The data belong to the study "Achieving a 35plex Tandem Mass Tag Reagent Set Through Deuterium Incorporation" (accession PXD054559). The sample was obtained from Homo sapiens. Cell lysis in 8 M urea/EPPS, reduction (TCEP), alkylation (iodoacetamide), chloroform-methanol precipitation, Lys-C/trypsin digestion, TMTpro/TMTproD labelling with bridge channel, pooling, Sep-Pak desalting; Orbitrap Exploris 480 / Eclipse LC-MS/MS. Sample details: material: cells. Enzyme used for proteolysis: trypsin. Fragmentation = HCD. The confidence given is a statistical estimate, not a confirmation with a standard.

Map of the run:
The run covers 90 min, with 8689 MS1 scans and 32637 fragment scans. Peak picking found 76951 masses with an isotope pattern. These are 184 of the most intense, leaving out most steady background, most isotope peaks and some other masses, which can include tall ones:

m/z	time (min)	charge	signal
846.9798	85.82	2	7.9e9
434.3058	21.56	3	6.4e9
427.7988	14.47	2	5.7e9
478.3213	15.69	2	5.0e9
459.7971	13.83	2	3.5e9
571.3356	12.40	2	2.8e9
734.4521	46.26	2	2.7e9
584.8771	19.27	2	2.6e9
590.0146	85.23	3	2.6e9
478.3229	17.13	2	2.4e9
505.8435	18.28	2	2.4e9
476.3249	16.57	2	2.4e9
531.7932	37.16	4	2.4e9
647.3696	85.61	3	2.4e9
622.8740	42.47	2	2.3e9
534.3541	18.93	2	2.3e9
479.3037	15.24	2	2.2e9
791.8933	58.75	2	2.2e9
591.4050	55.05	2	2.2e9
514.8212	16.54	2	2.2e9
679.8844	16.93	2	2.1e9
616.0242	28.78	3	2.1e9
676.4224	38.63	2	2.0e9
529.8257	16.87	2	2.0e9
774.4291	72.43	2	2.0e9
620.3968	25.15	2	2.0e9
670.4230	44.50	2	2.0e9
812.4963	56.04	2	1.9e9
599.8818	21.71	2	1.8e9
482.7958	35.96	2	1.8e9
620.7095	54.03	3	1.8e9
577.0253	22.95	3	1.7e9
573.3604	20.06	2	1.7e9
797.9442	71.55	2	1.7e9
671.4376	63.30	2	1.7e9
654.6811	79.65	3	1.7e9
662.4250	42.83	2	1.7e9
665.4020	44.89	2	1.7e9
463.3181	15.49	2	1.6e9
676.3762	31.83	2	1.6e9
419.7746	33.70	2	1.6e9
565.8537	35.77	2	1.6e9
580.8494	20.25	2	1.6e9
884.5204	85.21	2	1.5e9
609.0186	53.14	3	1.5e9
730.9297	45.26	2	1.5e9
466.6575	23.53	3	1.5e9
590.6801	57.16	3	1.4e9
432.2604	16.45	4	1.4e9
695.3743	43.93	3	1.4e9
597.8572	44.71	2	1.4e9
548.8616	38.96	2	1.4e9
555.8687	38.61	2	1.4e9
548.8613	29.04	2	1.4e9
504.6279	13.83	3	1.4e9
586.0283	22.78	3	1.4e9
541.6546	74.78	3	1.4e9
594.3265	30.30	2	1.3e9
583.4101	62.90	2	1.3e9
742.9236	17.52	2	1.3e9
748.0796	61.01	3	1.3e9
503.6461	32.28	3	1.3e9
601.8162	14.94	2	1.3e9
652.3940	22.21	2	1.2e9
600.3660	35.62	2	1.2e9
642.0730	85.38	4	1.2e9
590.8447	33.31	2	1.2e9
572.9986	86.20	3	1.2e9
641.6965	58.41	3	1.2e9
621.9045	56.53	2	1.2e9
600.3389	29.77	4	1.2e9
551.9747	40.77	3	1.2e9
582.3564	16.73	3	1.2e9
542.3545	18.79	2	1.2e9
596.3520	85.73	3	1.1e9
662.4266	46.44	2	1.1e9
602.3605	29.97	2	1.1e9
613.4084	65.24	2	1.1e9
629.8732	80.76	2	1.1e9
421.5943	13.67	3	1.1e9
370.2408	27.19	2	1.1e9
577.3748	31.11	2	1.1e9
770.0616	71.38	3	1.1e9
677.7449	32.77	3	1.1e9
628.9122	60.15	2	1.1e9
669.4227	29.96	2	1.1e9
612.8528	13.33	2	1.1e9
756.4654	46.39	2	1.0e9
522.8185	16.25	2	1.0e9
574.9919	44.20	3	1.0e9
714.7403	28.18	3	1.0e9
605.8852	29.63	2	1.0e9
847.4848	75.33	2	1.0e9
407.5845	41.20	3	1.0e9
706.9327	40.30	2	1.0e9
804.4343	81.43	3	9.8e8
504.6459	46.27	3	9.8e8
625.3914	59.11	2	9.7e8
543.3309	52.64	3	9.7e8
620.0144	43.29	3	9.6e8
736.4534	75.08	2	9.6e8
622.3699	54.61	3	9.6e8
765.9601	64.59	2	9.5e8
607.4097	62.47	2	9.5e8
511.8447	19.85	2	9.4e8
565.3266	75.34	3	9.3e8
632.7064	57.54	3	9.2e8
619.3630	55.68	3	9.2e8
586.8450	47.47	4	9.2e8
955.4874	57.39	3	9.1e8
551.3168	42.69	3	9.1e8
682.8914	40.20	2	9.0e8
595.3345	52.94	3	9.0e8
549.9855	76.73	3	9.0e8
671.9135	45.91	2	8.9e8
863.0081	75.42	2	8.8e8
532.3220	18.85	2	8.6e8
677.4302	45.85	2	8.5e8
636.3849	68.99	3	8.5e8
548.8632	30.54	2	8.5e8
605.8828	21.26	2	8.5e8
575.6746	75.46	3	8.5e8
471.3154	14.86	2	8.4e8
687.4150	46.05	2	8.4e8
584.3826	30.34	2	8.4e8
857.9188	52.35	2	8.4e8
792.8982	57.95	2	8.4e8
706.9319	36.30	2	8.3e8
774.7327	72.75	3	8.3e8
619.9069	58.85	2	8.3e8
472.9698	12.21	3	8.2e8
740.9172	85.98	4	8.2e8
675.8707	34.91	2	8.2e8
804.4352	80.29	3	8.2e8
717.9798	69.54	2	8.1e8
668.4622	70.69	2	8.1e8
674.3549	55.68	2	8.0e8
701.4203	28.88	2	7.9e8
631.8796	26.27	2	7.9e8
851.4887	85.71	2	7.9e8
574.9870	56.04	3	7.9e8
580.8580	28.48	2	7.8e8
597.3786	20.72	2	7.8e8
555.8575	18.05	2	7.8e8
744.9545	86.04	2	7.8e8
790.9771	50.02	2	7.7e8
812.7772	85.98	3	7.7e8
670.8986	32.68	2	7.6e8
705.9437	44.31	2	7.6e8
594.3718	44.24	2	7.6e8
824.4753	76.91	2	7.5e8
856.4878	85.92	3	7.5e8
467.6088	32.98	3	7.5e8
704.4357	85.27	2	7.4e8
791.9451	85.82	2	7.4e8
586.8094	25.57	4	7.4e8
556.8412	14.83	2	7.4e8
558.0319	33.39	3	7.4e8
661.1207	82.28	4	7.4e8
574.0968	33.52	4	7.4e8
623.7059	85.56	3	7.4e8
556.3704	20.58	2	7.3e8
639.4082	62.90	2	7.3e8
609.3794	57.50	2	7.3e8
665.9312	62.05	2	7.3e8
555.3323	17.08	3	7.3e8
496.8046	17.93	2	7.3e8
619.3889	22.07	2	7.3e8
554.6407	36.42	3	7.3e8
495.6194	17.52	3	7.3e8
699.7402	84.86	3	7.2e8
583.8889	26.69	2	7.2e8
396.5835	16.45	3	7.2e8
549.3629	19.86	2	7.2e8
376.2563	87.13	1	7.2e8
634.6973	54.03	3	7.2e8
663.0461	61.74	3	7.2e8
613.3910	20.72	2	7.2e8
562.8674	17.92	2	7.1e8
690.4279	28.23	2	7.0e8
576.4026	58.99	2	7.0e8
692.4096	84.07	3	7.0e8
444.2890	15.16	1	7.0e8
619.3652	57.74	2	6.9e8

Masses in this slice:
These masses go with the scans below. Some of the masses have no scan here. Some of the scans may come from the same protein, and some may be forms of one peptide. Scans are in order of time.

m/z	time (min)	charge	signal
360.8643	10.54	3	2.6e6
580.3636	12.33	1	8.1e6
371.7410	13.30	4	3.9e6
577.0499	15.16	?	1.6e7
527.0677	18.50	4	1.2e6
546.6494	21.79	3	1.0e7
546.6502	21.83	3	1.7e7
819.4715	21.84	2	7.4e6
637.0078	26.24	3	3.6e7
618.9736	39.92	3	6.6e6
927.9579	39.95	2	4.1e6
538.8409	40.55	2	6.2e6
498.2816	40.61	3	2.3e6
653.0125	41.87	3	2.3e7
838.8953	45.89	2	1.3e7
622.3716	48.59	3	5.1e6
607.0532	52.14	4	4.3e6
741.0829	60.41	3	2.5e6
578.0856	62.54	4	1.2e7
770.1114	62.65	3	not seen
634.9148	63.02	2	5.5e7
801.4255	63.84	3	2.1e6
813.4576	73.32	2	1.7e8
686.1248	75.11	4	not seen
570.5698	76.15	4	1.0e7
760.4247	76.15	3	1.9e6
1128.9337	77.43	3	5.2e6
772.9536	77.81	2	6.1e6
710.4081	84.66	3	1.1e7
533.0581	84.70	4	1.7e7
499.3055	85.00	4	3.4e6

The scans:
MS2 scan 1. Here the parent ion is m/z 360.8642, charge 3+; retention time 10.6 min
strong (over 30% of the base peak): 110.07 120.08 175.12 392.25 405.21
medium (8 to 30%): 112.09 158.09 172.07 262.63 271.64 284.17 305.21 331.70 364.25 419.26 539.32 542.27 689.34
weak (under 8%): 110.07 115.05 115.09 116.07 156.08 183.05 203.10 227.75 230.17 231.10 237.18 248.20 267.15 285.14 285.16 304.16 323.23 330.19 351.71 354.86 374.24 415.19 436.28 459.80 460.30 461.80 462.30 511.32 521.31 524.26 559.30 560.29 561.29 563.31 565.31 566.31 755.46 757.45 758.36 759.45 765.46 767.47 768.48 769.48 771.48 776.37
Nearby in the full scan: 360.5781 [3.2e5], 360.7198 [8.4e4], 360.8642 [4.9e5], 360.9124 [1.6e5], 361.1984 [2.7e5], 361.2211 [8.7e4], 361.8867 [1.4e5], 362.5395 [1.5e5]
Identified fragments: nothing assigned
Proposed sequence: unidentified

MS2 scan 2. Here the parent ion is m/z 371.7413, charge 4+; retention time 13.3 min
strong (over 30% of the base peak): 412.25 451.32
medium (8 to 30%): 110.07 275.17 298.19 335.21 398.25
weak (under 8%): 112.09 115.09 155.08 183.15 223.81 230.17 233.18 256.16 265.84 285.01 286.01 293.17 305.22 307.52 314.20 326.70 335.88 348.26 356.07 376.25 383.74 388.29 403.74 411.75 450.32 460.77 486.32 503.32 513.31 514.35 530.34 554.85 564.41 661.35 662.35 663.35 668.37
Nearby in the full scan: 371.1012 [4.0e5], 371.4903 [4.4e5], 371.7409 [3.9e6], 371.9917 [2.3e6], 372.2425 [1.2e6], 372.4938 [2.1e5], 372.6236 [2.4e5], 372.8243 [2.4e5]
Identified fragments: 412.25 is b5^2+, 451.32 is y1, 275.17 is b5^3+, 335.21 is b3^2+, 110.07 is imm H, 564.41 is y2, 305.22 is cleaved tag, 376.25 is b1, 307.52 is b6^3+, 403.74 is b5-NH3^2+, 326.70 is b3-NH3^2+, 112.09 is imm R-NH3, 223.81 is b3^3+, 383.74 is b4^2+, 155.08 is PG internal, 256.16 is b4^3+, 554.85 is y7^2+, 348.26 is a1, 513.31 is b2, 486.32 is y6^2+, 460.77 is b6^2+
Proposed sequence: (+304.21)-AHRPGPLK(+304.21), 0.98
Protein: Pre-rRNA-processing protein TSR1 homolog (TSR1, Q2NL82)

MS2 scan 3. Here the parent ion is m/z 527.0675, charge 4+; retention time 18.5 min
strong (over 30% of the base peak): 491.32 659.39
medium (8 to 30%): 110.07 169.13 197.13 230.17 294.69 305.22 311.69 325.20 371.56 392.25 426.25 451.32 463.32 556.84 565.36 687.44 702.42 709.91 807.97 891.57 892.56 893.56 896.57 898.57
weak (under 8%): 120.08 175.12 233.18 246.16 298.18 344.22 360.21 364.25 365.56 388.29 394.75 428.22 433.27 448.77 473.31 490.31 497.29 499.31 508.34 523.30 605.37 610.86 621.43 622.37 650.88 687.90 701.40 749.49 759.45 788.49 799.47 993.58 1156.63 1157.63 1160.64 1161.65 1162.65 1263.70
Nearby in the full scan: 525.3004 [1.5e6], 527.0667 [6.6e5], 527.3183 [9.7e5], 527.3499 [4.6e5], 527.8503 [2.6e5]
Identified fragments: 491.32 is b2, 659.39 is y9^2+, 392.25 is b1, 556.84 is b8^2+, 709.91 is y10^2+, 687.44 is b4, 565.36 is y2, 451.32 is y1, 110.07 is imm H, 305.22 is cleaved tag, 325.20 is PAR internal, 426.25 is TPAR internal, 463.32 is a2, 807.97 is y12^2+, 169.13 is VP-CO internal, 702.42 is y3, 197.13 is VP internal, 473.31 is b2-H2O, 497.29 is y6^2+, 993.58 is y6, 298.18 is PVT internal, 799.47 is y4, 759.45 is y11^2+, 788.49 is b5, 605.37 is b9^2+, 448.77 is y5^2+, 701.40 is y10-NH3^2+, 650.88 is y9-NH3^2+, 610.86 is y8^2+, 622.37 is PVTPAR internal
Proposed sequence: (+304.21)-SVPVTPARPPPHNK(+304.21), 0.99
Protein: Cell division cycle-associated protein 3 (CDCA3, Q99618)

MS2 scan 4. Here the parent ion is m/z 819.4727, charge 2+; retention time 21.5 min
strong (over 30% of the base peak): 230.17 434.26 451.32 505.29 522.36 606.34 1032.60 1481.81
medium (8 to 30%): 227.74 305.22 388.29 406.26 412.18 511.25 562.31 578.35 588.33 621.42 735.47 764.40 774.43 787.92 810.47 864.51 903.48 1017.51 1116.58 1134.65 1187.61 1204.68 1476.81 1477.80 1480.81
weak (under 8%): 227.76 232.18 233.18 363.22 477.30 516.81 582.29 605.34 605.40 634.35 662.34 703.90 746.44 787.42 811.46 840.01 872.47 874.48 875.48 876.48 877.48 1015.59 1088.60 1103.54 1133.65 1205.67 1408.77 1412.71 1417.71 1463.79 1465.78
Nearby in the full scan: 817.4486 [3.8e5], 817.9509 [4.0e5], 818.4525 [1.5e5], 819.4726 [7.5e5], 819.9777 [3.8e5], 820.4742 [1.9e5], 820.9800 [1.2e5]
Identified fragments: 606.34 is b3, 1032.60 is y7, 451.32 is y1, 505.29 is b2, 434.26 is b1, 522.36 is y2, 903.48 is b6, 1017.51 is b7, 305.22 is cleaved tag, 735.47 is y4, 1116.58 is b8, 578.35 is a3, 864.51 is y5, 1187.61 is b9, 621.42 is y3, 774.43 is b5, 412.18 is PAEN internal, 588.33 is b3-H2O, 1204.68 is y9, 511.25 is PAENV internal, 406.26 is a1, 1134.65 is y8 iso1, 810.47 is precursor-H2O^2+, 477.30 is a2, 746.44 is a5, 1133.65 is y8, 876.48 is a6 iso1, 875.48 is a6, 582.29 is PAENVA internal, 516.81 is y7^2+, 1088.60 is a8
Proposed sequence: (+304.21)-EATPAENVAK(+304.21), 0.99
Protein: FAST kinase domain-containing protein 5, mitochondrial (FASTKD5, Q7L8L6)

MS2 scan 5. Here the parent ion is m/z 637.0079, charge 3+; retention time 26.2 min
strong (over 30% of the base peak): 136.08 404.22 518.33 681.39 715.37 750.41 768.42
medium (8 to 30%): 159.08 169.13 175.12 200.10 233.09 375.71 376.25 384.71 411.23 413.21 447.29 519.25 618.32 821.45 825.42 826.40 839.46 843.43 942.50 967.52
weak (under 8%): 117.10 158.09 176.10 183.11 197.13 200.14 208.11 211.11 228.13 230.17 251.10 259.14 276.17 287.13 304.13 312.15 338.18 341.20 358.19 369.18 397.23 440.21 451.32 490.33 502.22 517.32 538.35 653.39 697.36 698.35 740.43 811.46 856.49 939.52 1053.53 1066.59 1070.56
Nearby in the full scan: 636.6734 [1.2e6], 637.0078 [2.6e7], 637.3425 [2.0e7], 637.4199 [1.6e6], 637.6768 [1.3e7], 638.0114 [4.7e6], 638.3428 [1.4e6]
Identified fragments: 715.37 is y7, 518.33 is b3, 404.22 is y4, 136.08 is imm Y, 681.39 is b4, 750.41 is b5-H2O, 768.42 is b5, 843.43 is y8, 447.29 is b2, 942.50 is y9, 839.46 is b6, 826.40 is y8-NH3, 967.52 is b7, 519.25 is y5, 200.10 is AQ internal, 159.08 is SA internal, 175.12 is y1, 233.09 is YS-H2O internal, 376.25 is b1, 821.45 is b6-H2O, 169.13 is PV-CO internal, 618.32 is y6, 825.42 is y8-H2O, 413.21 is y8-H2O^2+, 653.39 is a4, 228.13 is QV internal, 698.35 is y7-NH3, 358.19 is y7^2+, 259.14 is y2-NH3, 1070.56 is y10, 287.13 is SAQ internal, 200.14 is QV-CO internal, 490.33 is a3, 1053.53 is y10-NH3, 197.13 is PV internal, 312.15 is PVD internal, 811.46 is a6, 697.36 is y7-H2O, 939.52 is a7, 1066.59 is b8, 276.17 is y2, 158.09 is y1-NH3, 740.43 is a5, 502.22 is y5-NH3, 369.18 is PVDG internal, 440.21 is QPVD internal, 251.10 is YS internal
Proposed sequence: (+304.21)-AAAYSAQVQPVDGATR, 0.99
Protein: UPF0488 protein C8orf33 (C8orf33, Q9H7E9)

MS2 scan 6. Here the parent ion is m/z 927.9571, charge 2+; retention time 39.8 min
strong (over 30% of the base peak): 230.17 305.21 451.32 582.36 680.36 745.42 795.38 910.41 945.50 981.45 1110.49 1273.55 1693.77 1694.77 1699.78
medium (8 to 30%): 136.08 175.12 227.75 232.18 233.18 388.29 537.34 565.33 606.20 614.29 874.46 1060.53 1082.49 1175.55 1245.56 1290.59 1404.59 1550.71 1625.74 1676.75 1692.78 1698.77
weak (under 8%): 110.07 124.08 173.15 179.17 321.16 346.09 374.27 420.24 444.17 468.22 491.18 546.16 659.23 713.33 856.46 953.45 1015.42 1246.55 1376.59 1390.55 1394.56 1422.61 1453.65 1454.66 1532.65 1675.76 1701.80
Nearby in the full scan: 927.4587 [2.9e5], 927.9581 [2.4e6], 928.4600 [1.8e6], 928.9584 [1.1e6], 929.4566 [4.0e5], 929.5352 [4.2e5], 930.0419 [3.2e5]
Identified fragments: 910.41 is b5, 451.32 is y1, 1110.49 is b7, 305.21 is cleaved tag, 582.36 is y2, 680.36 is b3, 745.42 is y3, 795.38 is b4, 945.50 is y5, 1273.55 is b8, 981.45 is b6, 1060.53 is y6, 565.33 is b2, 874.46 is y4, 537.34 is a2, 1175.55 is y7, 1082.49 is a7, 1290.59 is y8, 1404.59 is b9, 1245.56 is a8, 136.08 is imm Y, 374.27 is a1, 953.45 is a6, 1454.66 is y9 iso1, 1376.59 is a9, 1453.65 is y9, 346.09 is DDD internal, 856.46 is y4-H2O
Proposed sequence: (+304.21)-PYDDDAEYMK(+304.21), 0.99
Protein: Protein flightless-1 homolog (FLII, Q13045)

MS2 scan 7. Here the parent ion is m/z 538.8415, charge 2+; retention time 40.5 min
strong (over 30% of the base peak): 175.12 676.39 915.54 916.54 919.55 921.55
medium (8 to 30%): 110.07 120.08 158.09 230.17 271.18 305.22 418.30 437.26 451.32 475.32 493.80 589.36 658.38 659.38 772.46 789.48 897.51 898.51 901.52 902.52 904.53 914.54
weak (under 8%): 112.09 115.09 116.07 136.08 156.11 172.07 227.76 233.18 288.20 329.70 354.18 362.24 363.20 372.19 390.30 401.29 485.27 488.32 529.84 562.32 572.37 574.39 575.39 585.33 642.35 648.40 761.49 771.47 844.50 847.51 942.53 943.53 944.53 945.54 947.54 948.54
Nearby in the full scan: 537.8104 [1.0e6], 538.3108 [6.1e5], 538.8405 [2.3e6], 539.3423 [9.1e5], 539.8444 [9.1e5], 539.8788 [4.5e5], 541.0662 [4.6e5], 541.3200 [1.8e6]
Identified fragments: 175.12 is y1, 676.39 is b4, 789.48 is b5, 589.36 is b3, 418.30 is b1, 158.09 is y1-NH3, 659.38 is y6, 271.18 is y2-NH3, 305.22 is cleaved tag, 658.38 is b4-H2O, 475.32 is b2, 112.09 is imm R-NH3, 761.49 is a5, 771.47 is b5-H2O, 648.40 is a4, 288.20 is y2, 488.32 is y4, 372.19 is GNSL internal, 390.30 is a1, 585.33 is y5-NH3, 642.35 is y6-NH3, 529.84 is precursor-H2O^2+, 401.29 is y3
Proposed sequence: (+304.21)-LGNSLLR, 0.99
Protein: Nuclear mitotic apparatus protein 1 (NUMA1, Q14980)

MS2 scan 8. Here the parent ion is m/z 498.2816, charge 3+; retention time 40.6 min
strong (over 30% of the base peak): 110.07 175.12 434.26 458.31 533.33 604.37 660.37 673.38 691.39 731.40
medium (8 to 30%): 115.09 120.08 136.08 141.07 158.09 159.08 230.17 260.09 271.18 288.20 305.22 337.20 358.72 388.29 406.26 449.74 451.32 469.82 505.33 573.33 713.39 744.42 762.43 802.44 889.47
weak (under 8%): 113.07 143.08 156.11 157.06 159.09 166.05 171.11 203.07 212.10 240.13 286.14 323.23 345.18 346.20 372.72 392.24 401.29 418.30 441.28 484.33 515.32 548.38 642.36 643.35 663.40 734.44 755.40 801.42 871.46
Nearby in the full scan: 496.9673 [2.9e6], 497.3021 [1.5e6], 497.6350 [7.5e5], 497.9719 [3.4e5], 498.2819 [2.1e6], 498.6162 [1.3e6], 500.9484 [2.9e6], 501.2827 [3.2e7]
Identified fragments: 533.33 is b2, 434.26 is b1, 660.37 is y6, 458.31 is y4, 673.38 is b4-H2O, 604.37 is b3, 731.40 is y7, 175.12 is y1, 691.39 is b4, 573.33 is y5, 159.08 is AS internal, 802.44 is y8, 762.43 is b5, 271.18 is y2-NH3, 889.47 is y9, 305.22 is cleaved tag, 141.07 is AS-H2O internal, 505.33 is a2, 115.09 is AA-CO internal, 288.20 is y2, 158.09 is y1-NH3, 713.39 is y7-H2O, 406.26 is a1, 260.09 is SDG internal, 744.42 is b5-H2O, 663.40 is a4, 515.32 is b2-H2O, 642.36 is y6-H2O, 143.08 is AA internal, 286.14 is DGL internal, 401.29 is y3, 871.46 is y9-H2O, 171.11 is VA internal, 441.28 is y4-NH3, 734.44 is a5, 203.07 is SD internal
Proposed sequence: (+304.21)-EVASAASDGLLR, 0.99
Protein: Pleckstrin homology domain-containing family O member 2 (PLEKHO2, Q8TD55)

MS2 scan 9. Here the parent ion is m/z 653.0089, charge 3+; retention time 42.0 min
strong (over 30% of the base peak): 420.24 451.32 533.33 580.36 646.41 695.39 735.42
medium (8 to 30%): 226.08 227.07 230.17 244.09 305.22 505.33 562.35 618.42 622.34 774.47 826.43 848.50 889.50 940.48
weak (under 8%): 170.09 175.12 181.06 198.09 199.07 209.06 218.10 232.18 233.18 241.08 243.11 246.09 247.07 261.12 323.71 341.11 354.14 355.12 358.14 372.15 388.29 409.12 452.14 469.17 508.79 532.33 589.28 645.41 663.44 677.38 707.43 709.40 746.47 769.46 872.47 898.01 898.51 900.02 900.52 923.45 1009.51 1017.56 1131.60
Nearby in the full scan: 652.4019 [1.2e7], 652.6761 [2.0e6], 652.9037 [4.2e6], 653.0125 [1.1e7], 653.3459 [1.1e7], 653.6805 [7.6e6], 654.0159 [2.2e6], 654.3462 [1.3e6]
Identified fragments: 533.33 is b2, 646.41 is b3, 451.32 is y1, 695.39 is y3, 580.36 is y2, 420.24 is b1, 774.47 is b4, 889.50 is b5, 244.09 is QD internal, 618.42 is a3, 562.35 is y2-H2O, 826.43 is y4, 305.22 is cleaved tag, 505.33 is a2, 940.48 is y5, 243.11 is QN internal, 677.38 is y3-H2O, 1017.56 is b6, 746.47 is a4, 358.14 is DQN internal, 218.10 is NM-CO internal, 923.45 is y5-NH3, 246.09 is NM internal, 1131.60 is b7, 247.07 is MD internal, 372.15 is QDQ internal, 872.47 is b5-NH3
Proposed sequence: (+304.21)-DLIQDQNMDEK(+304.21), 0.99
Protein: Pinin (PNN, Q9H307)

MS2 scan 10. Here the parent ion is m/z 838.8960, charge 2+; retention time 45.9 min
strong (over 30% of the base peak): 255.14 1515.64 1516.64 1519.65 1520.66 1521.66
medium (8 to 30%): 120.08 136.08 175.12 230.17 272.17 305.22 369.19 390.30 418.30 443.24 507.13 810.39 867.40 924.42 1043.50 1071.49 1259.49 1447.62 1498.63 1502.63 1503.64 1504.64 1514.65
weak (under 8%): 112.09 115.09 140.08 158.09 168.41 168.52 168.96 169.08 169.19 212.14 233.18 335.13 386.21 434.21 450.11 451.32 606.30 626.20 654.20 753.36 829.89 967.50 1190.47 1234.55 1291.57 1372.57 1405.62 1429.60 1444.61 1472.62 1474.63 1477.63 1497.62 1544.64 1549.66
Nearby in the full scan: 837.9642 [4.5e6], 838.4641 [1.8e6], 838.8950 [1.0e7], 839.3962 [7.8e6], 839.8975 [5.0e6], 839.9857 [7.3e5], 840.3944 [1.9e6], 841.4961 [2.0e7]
Identified fragments: nothing assigned
Proposed sequence: no peptide assigned

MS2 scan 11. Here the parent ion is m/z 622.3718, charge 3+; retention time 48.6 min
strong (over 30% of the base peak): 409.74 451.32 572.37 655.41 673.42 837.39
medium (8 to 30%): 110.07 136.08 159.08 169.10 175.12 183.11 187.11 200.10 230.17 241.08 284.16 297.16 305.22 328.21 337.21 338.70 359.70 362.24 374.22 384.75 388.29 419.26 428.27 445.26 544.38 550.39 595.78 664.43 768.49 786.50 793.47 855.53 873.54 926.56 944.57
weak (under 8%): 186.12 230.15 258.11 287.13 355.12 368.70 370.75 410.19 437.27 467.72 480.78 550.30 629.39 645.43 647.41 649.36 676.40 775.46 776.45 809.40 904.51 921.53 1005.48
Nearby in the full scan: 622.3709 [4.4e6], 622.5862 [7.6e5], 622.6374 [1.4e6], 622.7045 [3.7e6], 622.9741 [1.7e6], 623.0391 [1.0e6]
Identified fragments: 451.32 is y1, 673.42 is b4, 572.37 is b3, 655.41 is b4-H2O, 664.43 is y3, 550.39 is y2, 786.50 is b5, 362.24 is b1, 793.47 is y4, 855.53 is b6-H2O, 873.54 is b6, 305.22 is cleaved tag, 159.08 is SA internal, 544.38 is a3, 768.49 is b5-H2O, 200.10 is AQ internal, 926.56 is b7-H2O, 944.57 is b7, 258.11 is QE internal, 904.51 is y5-NH3, 645.43 is a4, 776.45 is y4-NH3, 647.41 is y3-NH3, 775.46 is y4-H2O, 287.13 is SAQ internal, 921.53 is y5
Proposed sequence: (+304.21)-GPLTISAQENVK(+304.21), 0.99
Protein: Intersectin-1 (ITSN1, Q15811)

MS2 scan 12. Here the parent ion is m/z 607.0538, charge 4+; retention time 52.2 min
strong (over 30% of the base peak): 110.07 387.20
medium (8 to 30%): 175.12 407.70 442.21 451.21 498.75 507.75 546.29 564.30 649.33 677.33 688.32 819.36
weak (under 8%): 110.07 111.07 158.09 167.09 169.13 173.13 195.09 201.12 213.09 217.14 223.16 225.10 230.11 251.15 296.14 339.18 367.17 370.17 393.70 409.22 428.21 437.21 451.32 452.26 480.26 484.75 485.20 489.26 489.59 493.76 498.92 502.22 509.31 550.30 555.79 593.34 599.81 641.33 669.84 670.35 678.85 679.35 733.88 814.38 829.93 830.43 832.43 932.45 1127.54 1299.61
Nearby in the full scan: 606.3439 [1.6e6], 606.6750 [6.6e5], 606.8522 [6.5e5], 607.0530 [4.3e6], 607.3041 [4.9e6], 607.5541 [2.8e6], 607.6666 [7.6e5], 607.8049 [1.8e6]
Identified fragments: 110.07 is imm H, 387.20 is y3, 175.12 is y1, 677.33 is b4, 451.21 is b6^2+, 819.36 is y7, 498.75 is b7-H2O^2+, 442.21 is b6-H2O^2+, 507.75 is b7^2+, 688.32 is y6, 564.30 is b8^2+, 649.33 is a4, 407.70 is b5^2+, 546.29 is b3, 932.45 is y8, 670.35 is b11-H2O^2+ iso1, 669.84 is b11-H2O^2+, 370.17 is y3-NH3, 679.35 is b11^2+ iso1, 167.09 is GH-CO internal, 599.81 is b9^2+, 641.33 is b10-H2O^2+, 489.26 is b2, 678.85 is b11^2+, 195.09 is GH internal, 201.12 is SL internal, 230.11 is ATG internal, 225.10 is HS internal, 213.09 is DP internal, 173.13 is SL-CO internal, 296.14 is TGH internal, 502.22 is y4, 223.16 is HL-CO internal, 367.17 is ATGH internal, 158.09 is y1-NH3, 409.22 is TGHL internal, 485.20 is y4-NH3, 251.15 is HL internal, 814.38 is b5
Proposed sequence: (+304.21)-SN(-17.03)GMHSLIATGHLMSVDPDR, 0.70
Protein: Pre-rRNA-processing protein TSR1 homolog (TSR1, Q2NL82), if the peptide is right

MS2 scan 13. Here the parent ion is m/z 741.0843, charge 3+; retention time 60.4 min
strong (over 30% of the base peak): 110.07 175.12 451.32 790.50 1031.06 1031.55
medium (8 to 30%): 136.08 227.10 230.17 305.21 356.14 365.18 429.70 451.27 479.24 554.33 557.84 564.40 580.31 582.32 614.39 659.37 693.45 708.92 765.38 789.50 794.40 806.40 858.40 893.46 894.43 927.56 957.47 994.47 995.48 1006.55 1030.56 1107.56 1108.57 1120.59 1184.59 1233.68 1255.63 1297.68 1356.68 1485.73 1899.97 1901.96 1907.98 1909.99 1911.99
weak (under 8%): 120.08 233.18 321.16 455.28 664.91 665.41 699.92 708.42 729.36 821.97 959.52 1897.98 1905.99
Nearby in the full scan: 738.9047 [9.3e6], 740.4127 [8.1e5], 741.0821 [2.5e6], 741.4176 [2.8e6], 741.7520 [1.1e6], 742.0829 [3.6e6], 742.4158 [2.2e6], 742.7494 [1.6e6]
Identified fragments: 175.12 is y1, 136.08 is imm Y, 305.21 is cleaved tag, 806.40 is y6, 614.39 is b5^2+, 580.31 is y4, 994.47 is y8, 451.27 is y3, 557.84 is b4^2+, 708.92 is b7^2+ iso1, 1107.56 is y9, 120.08 is imm F, 664.91 is b6^2+, 708.42 is b7^2+, 321.16 is y2-NH3
Proposed sequence: (+304.21)-K(+304.21)ETFLTSPEELYR, 0.99
Protein: Activator of 90 kDa heat shock protein ATPase homolog 1 (AHSA1, O95433)

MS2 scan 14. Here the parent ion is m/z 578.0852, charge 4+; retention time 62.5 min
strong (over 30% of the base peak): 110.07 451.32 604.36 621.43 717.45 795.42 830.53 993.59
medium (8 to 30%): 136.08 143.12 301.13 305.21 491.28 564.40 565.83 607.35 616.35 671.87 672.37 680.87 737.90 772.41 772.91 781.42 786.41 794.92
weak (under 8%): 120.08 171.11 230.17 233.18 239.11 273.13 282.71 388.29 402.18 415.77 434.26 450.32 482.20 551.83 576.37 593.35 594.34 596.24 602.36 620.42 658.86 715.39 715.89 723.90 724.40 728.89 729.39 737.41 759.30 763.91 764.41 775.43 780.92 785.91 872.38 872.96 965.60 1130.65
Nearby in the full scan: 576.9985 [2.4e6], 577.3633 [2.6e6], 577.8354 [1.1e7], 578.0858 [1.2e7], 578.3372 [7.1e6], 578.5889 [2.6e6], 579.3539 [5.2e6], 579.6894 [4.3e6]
Identified fragments: 451.32 is y1, 621.43 is y3, 110.07 is imm H, 830.53 is b5, 604.36 is b3, 717.45 is b4, 993.59 is b6, 795.42 is b11^2+ iso1, 737.90 is b10^2+, 794.92 is b11^2+, 564.40 is y2, 143.12 is GL-CO internal, 136.08 is imm Y, 491.28 is b2, 616.35 is b8^2+, 680.87 is b9^2+, 565.83 is b7^2+, 786.41 is b11-NH3^2+, 672.37 is b9-H2O^2+ iso1, 301.13 is YH internal, 671.87 is b9-H2O^2+, 305.21 is cleaved tag, 607.35 is b8-H2O^2+, 434.26 is b1, 729.39 is b10-H2O^2+ iso1, 576.37 is a3, 239.11 is HT internal, 728.89 is b10-H2O^2+, 785.91 is b11-H2O^2+, 482.20 is HTEN internal, 965.60 is a6, 1130.65 is b7, 273.13 is YH-CO internal, 171.11 is GL internal, 402.18 is YHT internal, 872.96 is b13^2+, 282.71 is y2^2+
Proposed sequence: (+304.21)-EGLLLYHTENNVGLK(+304.21) isolated at M+1, 0.99
Protein: Tetraspanin-9 (TSPAN9, O75954)

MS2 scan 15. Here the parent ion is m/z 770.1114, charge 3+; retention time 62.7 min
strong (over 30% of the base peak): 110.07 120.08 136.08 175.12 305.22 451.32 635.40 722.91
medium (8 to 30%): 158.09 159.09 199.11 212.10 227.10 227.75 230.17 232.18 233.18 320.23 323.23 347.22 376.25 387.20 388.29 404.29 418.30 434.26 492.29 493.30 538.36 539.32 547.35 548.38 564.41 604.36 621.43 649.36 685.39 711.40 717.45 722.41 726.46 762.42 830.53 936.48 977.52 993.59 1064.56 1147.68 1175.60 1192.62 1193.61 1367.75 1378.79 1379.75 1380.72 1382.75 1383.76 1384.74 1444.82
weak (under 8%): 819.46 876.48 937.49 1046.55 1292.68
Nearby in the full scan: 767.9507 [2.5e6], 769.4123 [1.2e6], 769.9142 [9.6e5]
Identified fragments: 110.07 is imm H, 451.32 is y1, 136.08 is imm Y, 305.22 is cleaved tag, 830.53 is b5, 717.45 is b4, 621.43 is y3, 604.36 is b3, 993.59 is b6, 564.41 is y2, 539.32 is y7^2+, 434.26 is b1
Proposed sequence: (+304.21)-EGLLLYHTENNVGLK(+304.21), 0.99
Protein: Tetraspanin-9 (TSPAN9, O75954)

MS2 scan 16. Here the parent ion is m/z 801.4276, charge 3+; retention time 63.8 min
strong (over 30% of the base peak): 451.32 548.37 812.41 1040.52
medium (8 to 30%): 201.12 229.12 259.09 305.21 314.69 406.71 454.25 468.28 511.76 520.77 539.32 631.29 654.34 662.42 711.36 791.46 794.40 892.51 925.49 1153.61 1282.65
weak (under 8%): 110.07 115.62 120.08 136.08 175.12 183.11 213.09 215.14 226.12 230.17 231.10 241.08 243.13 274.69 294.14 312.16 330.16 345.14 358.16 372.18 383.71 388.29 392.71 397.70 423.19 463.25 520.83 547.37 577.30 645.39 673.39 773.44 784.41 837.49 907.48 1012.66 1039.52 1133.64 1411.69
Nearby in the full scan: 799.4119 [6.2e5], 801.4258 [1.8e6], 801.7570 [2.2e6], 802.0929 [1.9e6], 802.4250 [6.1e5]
Identified fragments: 548.37 is y2, 1040.52 is b7, 812.41 is b5, 451.32 is y1, 925.49 is b6, 794.40 is b5-H2O, 654.34 is b3, 229.12 is ID internal, 201.12 is VT internal, 662.42 is y3, 1153.61 is b8, 711.36 is b4, 892.51 is y5, 539.32 is b2, 468.28 is b1, 259.09 is EE internal, 305.21 is cleaved tag, 1282.65 is b9, 791.46 is y4, 274.69 is y2^2+, 358.16 is DIE internal, 231.10 is TE internal, 1411.69 is b10, 243.13 is IE internal, 312.16 is TID-H2O internal, 183.11 is VT-H2O internal, 907.48 is b6-H2O, 136.08 is imm Y, 241.08 is EE-H2O internal, 784.41 is a5, 773.44 is y4-H2O, 213.09 is TE-H2O internal, 372.18 is IEE internal, 345.14 is TEN internal, 215.14 is TI internal, 645.39 is y3-NH3, 330.16 is TID internal
Proposed sequence: (+304.21)-YADGTIDIEEVTENPK(+304.21), 0.99
Protein: Insulin-like growth factor 1 receptor (IGF1R, P08069)

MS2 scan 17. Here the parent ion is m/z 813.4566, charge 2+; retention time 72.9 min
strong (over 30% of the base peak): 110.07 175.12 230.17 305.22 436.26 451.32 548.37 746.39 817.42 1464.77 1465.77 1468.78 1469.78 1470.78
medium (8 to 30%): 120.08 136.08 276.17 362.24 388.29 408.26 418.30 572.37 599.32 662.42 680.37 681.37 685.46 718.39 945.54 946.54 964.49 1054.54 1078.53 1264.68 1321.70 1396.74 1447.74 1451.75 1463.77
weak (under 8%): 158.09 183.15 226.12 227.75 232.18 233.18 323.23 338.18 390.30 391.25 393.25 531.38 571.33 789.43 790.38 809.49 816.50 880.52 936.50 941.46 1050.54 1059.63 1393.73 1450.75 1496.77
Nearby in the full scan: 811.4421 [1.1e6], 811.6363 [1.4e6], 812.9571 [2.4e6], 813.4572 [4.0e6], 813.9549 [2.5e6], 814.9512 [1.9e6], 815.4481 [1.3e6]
Identified fragments: 548.37 is y2, 436.26 is b1, 305.22 is cleaved tag, 451.32 is y1, 817.42 is b4, 746.39 is b3, 599.32 is b2, 1078.53 is b6, 964.49 is b5, 120.08 is imm F, 136.08 is imm Y, 662.42 is y3, 718.39 is a3, 408.26 is a1, 809.49 is y4, 936.50 is a5, 571.33 is a2, 880.52 is y5, 789.43 is a4, 1050.54 is a6
Proposed sequence: (+304.21)-MYFAFNPK(+304.21), 0.99
Protein: Insulin-like growth factor 1 receptor (IGF1R, P08069)

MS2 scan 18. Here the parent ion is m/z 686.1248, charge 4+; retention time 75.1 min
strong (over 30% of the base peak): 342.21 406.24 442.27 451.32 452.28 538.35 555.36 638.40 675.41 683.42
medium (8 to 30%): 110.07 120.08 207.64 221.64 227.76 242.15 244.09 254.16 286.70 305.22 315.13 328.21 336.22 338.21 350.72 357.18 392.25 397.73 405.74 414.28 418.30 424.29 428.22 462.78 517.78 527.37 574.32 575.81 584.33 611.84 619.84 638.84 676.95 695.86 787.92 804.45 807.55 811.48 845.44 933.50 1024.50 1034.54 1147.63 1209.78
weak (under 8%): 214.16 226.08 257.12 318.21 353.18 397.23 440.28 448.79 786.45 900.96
Identified fragments: 442.27 is b1, 406.24 is b4^2+, 342.21 is b3^2+, 538.35 is y2, 555.36 is b2, 683.42 is b3, 675.41 is y3, 451.32 is y1, 584.33 is b7^2+, 1034.54 is y6, 244.09 is QD internal, 110.07 is imm H, 619.84 is b8^2+, 462.78 is b5^2+, 804.45 is y4, 695.86 is y9^2+, 305.22 is cleaved tag, 414.28 is a1, 357.18 is LQD internal, 397.73 is b4-NH3^2+, 811.48 is b4, 315.13 is QDA internal, 517.78 is y6^2+, 575.81 is b7-NH3^2+, 242.15 is LQ internal, 574.32 is y7^2+, 845.44 is y12^2+, 221.64 is b1^2+, 787.92 is y11^2+, 933.50 is y5, 527.37 is a2, 1147.63 is y7, 638.84 is y8^2+, 338.21 is y3^2+, 428.22 is LQDA internal, 786.45 is y4-H2O, 900.96 is y13-NH3^2+, 397.23 is b4-H2O^2+, 214.16 is LQ-CO internal, 257.12 is QQ internal
Proposed sequence: (+304.21)-HLQQLQDALNELTEEHSK(+304.21), 0.99
Protein: Nuclear mitotic apparatus protein 1 (NUMA1, Q14980)

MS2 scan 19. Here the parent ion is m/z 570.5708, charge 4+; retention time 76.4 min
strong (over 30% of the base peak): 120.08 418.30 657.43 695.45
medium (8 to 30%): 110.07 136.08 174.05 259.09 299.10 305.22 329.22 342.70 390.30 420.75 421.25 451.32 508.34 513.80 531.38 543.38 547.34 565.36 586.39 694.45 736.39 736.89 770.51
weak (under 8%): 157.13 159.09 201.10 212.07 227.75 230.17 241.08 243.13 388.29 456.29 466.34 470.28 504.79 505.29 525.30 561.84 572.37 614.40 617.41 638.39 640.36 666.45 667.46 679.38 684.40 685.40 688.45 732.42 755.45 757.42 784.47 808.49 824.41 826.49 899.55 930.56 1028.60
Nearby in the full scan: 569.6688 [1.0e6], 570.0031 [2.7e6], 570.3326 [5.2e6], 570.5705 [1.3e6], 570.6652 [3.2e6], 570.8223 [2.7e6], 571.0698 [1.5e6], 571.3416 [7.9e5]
Identified fragments: 418.30 is b1, 451.32 is y1, 565.36 is y2, 110.07 is imm H, 305.22 is cleaved tag, 390.30 is a1, 342.70 is b3^2+, 513.80 is b7^2+, 420.75 is b5^2+, 547.34 is b2, 505.29 is b7-H2O^2+ iso1, 504.79 is b7-H2O^2+, 470.28 is b6^2+, 684.40 is b3, 679.38 is y3-NH3
Proposed sequence: (+304.21)-LEHVGVSLTDDLMNK(+304.21), 0.99
Protein: FAST kinase domain-containing protein 5, mitochondrial (FASTKD5, Q7L8L6)

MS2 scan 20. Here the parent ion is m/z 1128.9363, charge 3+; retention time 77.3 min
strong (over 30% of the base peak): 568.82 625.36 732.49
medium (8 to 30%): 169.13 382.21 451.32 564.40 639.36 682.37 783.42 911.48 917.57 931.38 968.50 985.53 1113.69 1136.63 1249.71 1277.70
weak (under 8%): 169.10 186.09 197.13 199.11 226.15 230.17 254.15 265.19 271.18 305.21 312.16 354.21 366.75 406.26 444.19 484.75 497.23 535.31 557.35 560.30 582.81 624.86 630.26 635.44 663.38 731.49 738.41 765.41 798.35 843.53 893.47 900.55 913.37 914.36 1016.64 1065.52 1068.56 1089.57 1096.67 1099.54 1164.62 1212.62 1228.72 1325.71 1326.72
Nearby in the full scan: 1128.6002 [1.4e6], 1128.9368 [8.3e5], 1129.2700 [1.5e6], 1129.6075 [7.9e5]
Identified fragments: 732.49 is y4, 451.32 is y1, 1113.69 is y8, 917.57 is y6, 564.40 is y2, 911.48 is b5, 968.50 is b6, 682.37 is b3, 783.42 is b4, 169.13 is PV-CO internal, 382.21 is PVGQ internal, 635.44 is y3, 535.31 is b2, 197.13 is PV internal, 843.53 is y5-NH3, 1228.72 is y9, 305.21 is cleaved tag, 900.55 is y6-NH3, 366.75 is y4^2+, 312.16 is VDP internal, 557.35 is y8^2+, 1099.54 is b7, 893.47 is b5-H2O, 169.10 is PA internal, 406.26 is b1, 1212.62 is b8, 254.15 is PVG internal, 199.11 is PT internal, 1096.67 is y8-NH3, 1016.64 is y7, 1326.72 is b9 iso1, 765.41 is b4-H2O, 1325.71 is b9, 186.09 is QG internal
Proposed sequence: (+304.21)-TEFTQGMILPTM(+15.99)NGESVDPVGQPALK(+304.21), 0.90
Protein: Activator of 90 kDa heat shock protein ATPase homolog 1 (AHSA1, O95433)

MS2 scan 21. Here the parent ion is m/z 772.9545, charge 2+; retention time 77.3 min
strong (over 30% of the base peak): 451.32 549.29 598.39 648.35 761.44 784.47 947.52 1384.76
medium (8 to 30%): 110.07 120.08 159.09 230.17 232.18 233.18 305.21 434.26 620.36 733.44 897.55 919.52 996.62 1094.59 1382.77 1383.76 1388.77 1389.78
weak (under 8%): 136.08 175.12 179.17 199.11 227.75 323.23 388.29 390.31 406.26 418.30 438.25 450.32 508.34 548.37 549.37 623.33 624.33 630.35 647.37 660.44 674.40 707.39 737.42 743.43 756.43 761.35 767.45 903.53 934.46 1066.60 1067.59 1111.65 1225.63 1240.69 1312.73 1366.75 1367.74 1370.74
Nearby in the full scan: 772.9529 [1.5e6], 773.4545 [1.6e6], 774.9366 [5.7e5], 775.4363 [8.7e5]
Identified fragments: 549.29 is b2, 761.44 is b4, 648.35 is b3, 784.47 is y3, 598.39 is y2, 451.32 is y1, 947.52 is b5, 897.55 is y4, 434.26 is b1, 305.21 is cleaved tag, 1094.59 is b6, 733.44 is a4, 919.52 is a5, 620.36 is a3, 996.62 is y5, 159.09 is imm W, 120.08 is imm F, 406.26 is a1, 1111.65 is y6, 743.43 is b4-H2O, 630.35 is b3-H2O
Proposed sequence: (+304.21)-EDVLWFK(+304.21), 0.99
Protein: Pre-rRNA-processing protein TSR1 homolog (TSR1, Q2NL82)

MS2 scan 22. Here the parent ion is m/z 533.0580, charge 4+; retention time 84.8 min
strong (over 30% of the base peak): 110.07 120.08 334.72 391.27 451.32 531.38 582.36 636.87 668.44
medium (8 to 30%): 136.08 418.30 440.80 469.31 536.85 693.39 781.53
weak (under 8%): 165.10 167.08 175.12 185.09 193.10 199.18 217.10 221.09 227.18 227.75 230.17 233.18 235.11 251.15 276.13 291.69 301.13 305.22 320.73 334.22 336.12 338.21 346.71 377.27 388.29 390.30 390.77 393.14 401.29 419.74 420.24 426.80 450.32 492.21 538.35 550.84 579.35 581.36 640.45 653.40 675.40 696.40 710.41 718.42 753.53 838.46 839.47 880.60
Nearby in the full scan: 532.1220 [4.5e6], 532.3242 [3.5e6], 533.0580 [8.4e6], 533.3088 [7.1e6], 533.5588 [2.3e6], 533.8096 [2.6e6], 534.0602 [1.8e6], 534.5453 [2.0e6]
Identified fragments: 120.08 is imm F, 334.72 is b3^2+, 451.32 is y1, 531.38 is b2, 110.07 is imm H, 582.36 is y2, 668.44 is b3, 391.27 is b4^2+, 636.87 is b9^2+, 469.31 is b6^2+, 440.80 is b5^2+, 693.39 is y3-NH3, 136.08 is imm Y, 781.53 is b4, 418.30 is b1, 640.45 is a3, 305.22 is cleaved tag, 579.35 is b8^2+, 393.14 is GYGD internal, 550.84 is b7^2+, 221.09 is GY internal, 336.12 is YGD internal, 880.60 is b5, 193.10 is GY-CO internal, 753.53 is a4, 710.41 is y3, 276.13 is FQ internal, 251.15 is LH internal, 390.30 is a1, 291.69 is y2^2+
Proposed sequence: (+304.21)-LLHIVGYGDFQMK(+304.21), 0.99
Protein: Pre-rRNA-processing protein TSR1 homolog (TSR1, Q2NL82)

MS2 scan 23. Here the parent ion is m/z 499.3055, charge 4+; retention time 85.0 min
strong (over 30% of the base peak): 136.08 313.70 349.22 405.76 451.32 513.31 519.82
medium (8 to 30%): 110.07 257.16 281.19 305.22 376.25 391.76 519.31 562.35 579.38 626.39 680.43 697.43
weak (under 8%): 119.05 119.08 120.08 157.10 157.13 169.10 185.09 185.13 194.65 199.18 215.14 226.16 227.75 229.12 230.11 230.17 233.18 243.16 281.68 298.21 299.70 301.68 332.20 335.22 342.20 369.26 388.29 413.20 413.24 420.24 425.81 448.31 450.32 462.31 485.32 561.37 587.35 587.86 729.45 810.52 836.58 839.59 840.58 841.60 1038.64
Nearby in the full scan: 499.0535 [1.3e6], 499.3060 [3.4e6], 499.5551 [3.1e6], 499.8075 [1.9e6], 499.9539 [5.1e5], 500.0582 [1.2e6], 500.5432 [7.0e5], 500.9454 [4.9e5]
Identified fragments: 349.22 is b4^2+, 519.82 is b7^2+, 451.32 is y1, 136.08 is imm Y, 405.76 is b5^2+, 313.70 is b3^2+, 513.31 is b2, 257.16 is b2^2+, 110.07 is imm H, 579.38 is y2, 376.25 is b1, 680.43 is y3, 562.35 is y2-NH3, 697.43 is b4, 305.22 is cleaved tag, 626.39 is b3, 281.68 is y2-NH3^2+, 462.31 is b6^2+, 185.13 is LA internal, 157.13 is LA-CO internal, 342.20 is LID internal, 561.37 is y2-H2O, 485.32 is a2, 810.52 is b5, 413.24 is ALID internal, 229.12 is ID internal, 1038.64 is b7, 215.14 is LT internal, 230.11 is TQ internal, 226.16 is y1^2+, 298.21 is LAL internal, 332.20 is y3-NH3^2+
Proposed sequence: (+304.21)-AHLALIDYLTQK(+304.21), 0.99
Protein: Vam6/Vps39-like protein (VPS39, Q96JC1)

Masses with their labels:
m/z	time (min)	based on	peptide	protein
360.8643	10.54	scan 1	unknown	-
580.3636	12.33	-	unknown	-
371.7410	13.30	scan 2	(+304.21)-AHRPGPLK(+304.21)	TSR1
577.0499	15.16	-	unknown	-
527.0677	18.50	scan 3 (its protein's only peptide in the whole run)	(+304.21)-SVPVTPARPPPHNK(+304.21)	CDCA3 (rests on one peptide)
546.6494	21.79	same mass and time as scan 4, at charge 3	(+304.21)-EATPAENVAK(+304.21)	FASTKD5
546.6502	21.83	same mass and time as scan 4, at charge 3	(+304.21)-EATPAENVAK(+304.21)	FASTKD5
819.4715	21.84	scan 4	(+304.21)-EATPAENVAK(+304.21)	FASTKD5
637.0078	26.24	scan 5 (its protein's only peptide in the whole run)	(+304.21)-AAAYSAQVQPVDGATR	C8orf33 (rests on one peptide)
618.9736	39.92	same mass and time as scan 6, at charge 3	(+304.21)-PYDDDAEYMK(+304.21)	FLII
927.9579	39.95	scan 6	(+304.21)-PYDDDAEYMK(+304.21)	FLII
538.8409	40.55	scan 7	(+304.21)-LGNSLLR	NUMA1
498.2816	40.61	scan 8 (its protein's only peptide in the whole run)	(+304.21)-EVASAASDGLLR	PLEKHO2 (rests on one peptide)
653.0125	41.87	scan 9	(+304.21)-DLIQDQNMDEK(+304.21)	PNN
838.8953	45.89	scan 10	unknown	-
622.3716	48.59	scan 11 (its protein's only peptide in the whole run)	(+304.21)-GPLTISAQENVK(+304.21)	ITSN1 (rests on one peptide)
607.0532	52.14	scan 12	(+304.21)-SN(-17.03)GMHSLIATGHLMSVDPDR (uncertain)	TSR1, if the peptide is right
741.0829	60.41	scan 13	(+304.21)-K(+304.21)ETFLTSPEELYR	AHSA1
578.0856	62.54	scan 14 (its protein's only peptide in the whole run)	(+304.21)-EGLLLYHTENNVGLK(+304.21) isolated at M+1	TSPAN9 (rests on one peptide)
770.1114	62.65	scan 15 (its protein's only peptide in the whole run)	(+304.21)-EGLLLYHTENNVGLK(+304.21)	TSPAN9 (rests on one peptide)
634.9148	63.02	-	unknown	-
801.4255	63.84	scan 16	(+304.21)-YADGTIDIEEVTENPK(+304.21)	IGF1R
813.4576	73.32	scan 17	(+304.21)-MYFAFNPK(+304.21)	IGF1R
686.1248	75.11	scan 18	(+304.21)-HLQQLQDALNELTEEHSK(+304.21)	NUMA1
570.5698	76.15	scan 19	(+304.21)-LEHVGVSLTDDLMNK(+304.21)	FASTKD5
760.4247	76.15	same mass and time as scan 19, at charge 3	(+304.21)-LEHVGVSLTDDLMNK(+304.21)	FASTKD5
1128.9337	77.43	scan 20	(+304.21)-TEFTQGMILPTM(+15.99)NGESVDPVGQPALK(+304.21)	AHSA1
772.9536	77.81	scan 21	(+304.21)-EDVLWFK(+304.21)	TSR1
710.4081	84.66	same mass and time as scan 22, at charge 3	(+304.21)-LLHIVGYGDFQMK(+304.21)	TSR1
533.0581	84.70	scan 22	(+304.21)-LLHIVGYGDFQMK(+304.21)	TSR1
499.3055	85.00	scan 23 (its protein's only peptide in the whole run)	(+304.21)-AHLALIDYLTQK(+304.21)	VPS39 (rests on one peptide)

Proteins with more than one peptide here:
- Scans 2, 21 and 22: 3 peptides of Pre-rRNA-processing protein TSR1 homolog (TSR1, Q2NL82). These scans cover residues 3-10, 288-300 and 721-727 of its 804 residues. Scan 12 may belong here too.
- Scans 4 and 19: 2 peptides of FAST kinase domain-containing protein 5, mitochondrial (FASTKD5, Q7L8L6). These scans cover residues 606-615 and 618-632 of its 764 residues.
- Scans 7 and 18: 2 peptides of Nuclear mitotic apparatus protein 1 (NUMA1, Q14980). These scans cover residues 333-350 and 2059-2065 of its 2115 residues.
- Scans 13 and 20: 2 peptides of Activator of 90 kDa heat shock protein ATPase homolog 1 (AHSA1, O95433). These scans cover residues 157-182 and 212-224 of its 338 residues.
- Scans 16 and 17: 2 peptides of Insulin-like growth factor 1 receptor (IGF1R, P08069). These scans cover residues 446-453 and 673-688 of its 1367 residues.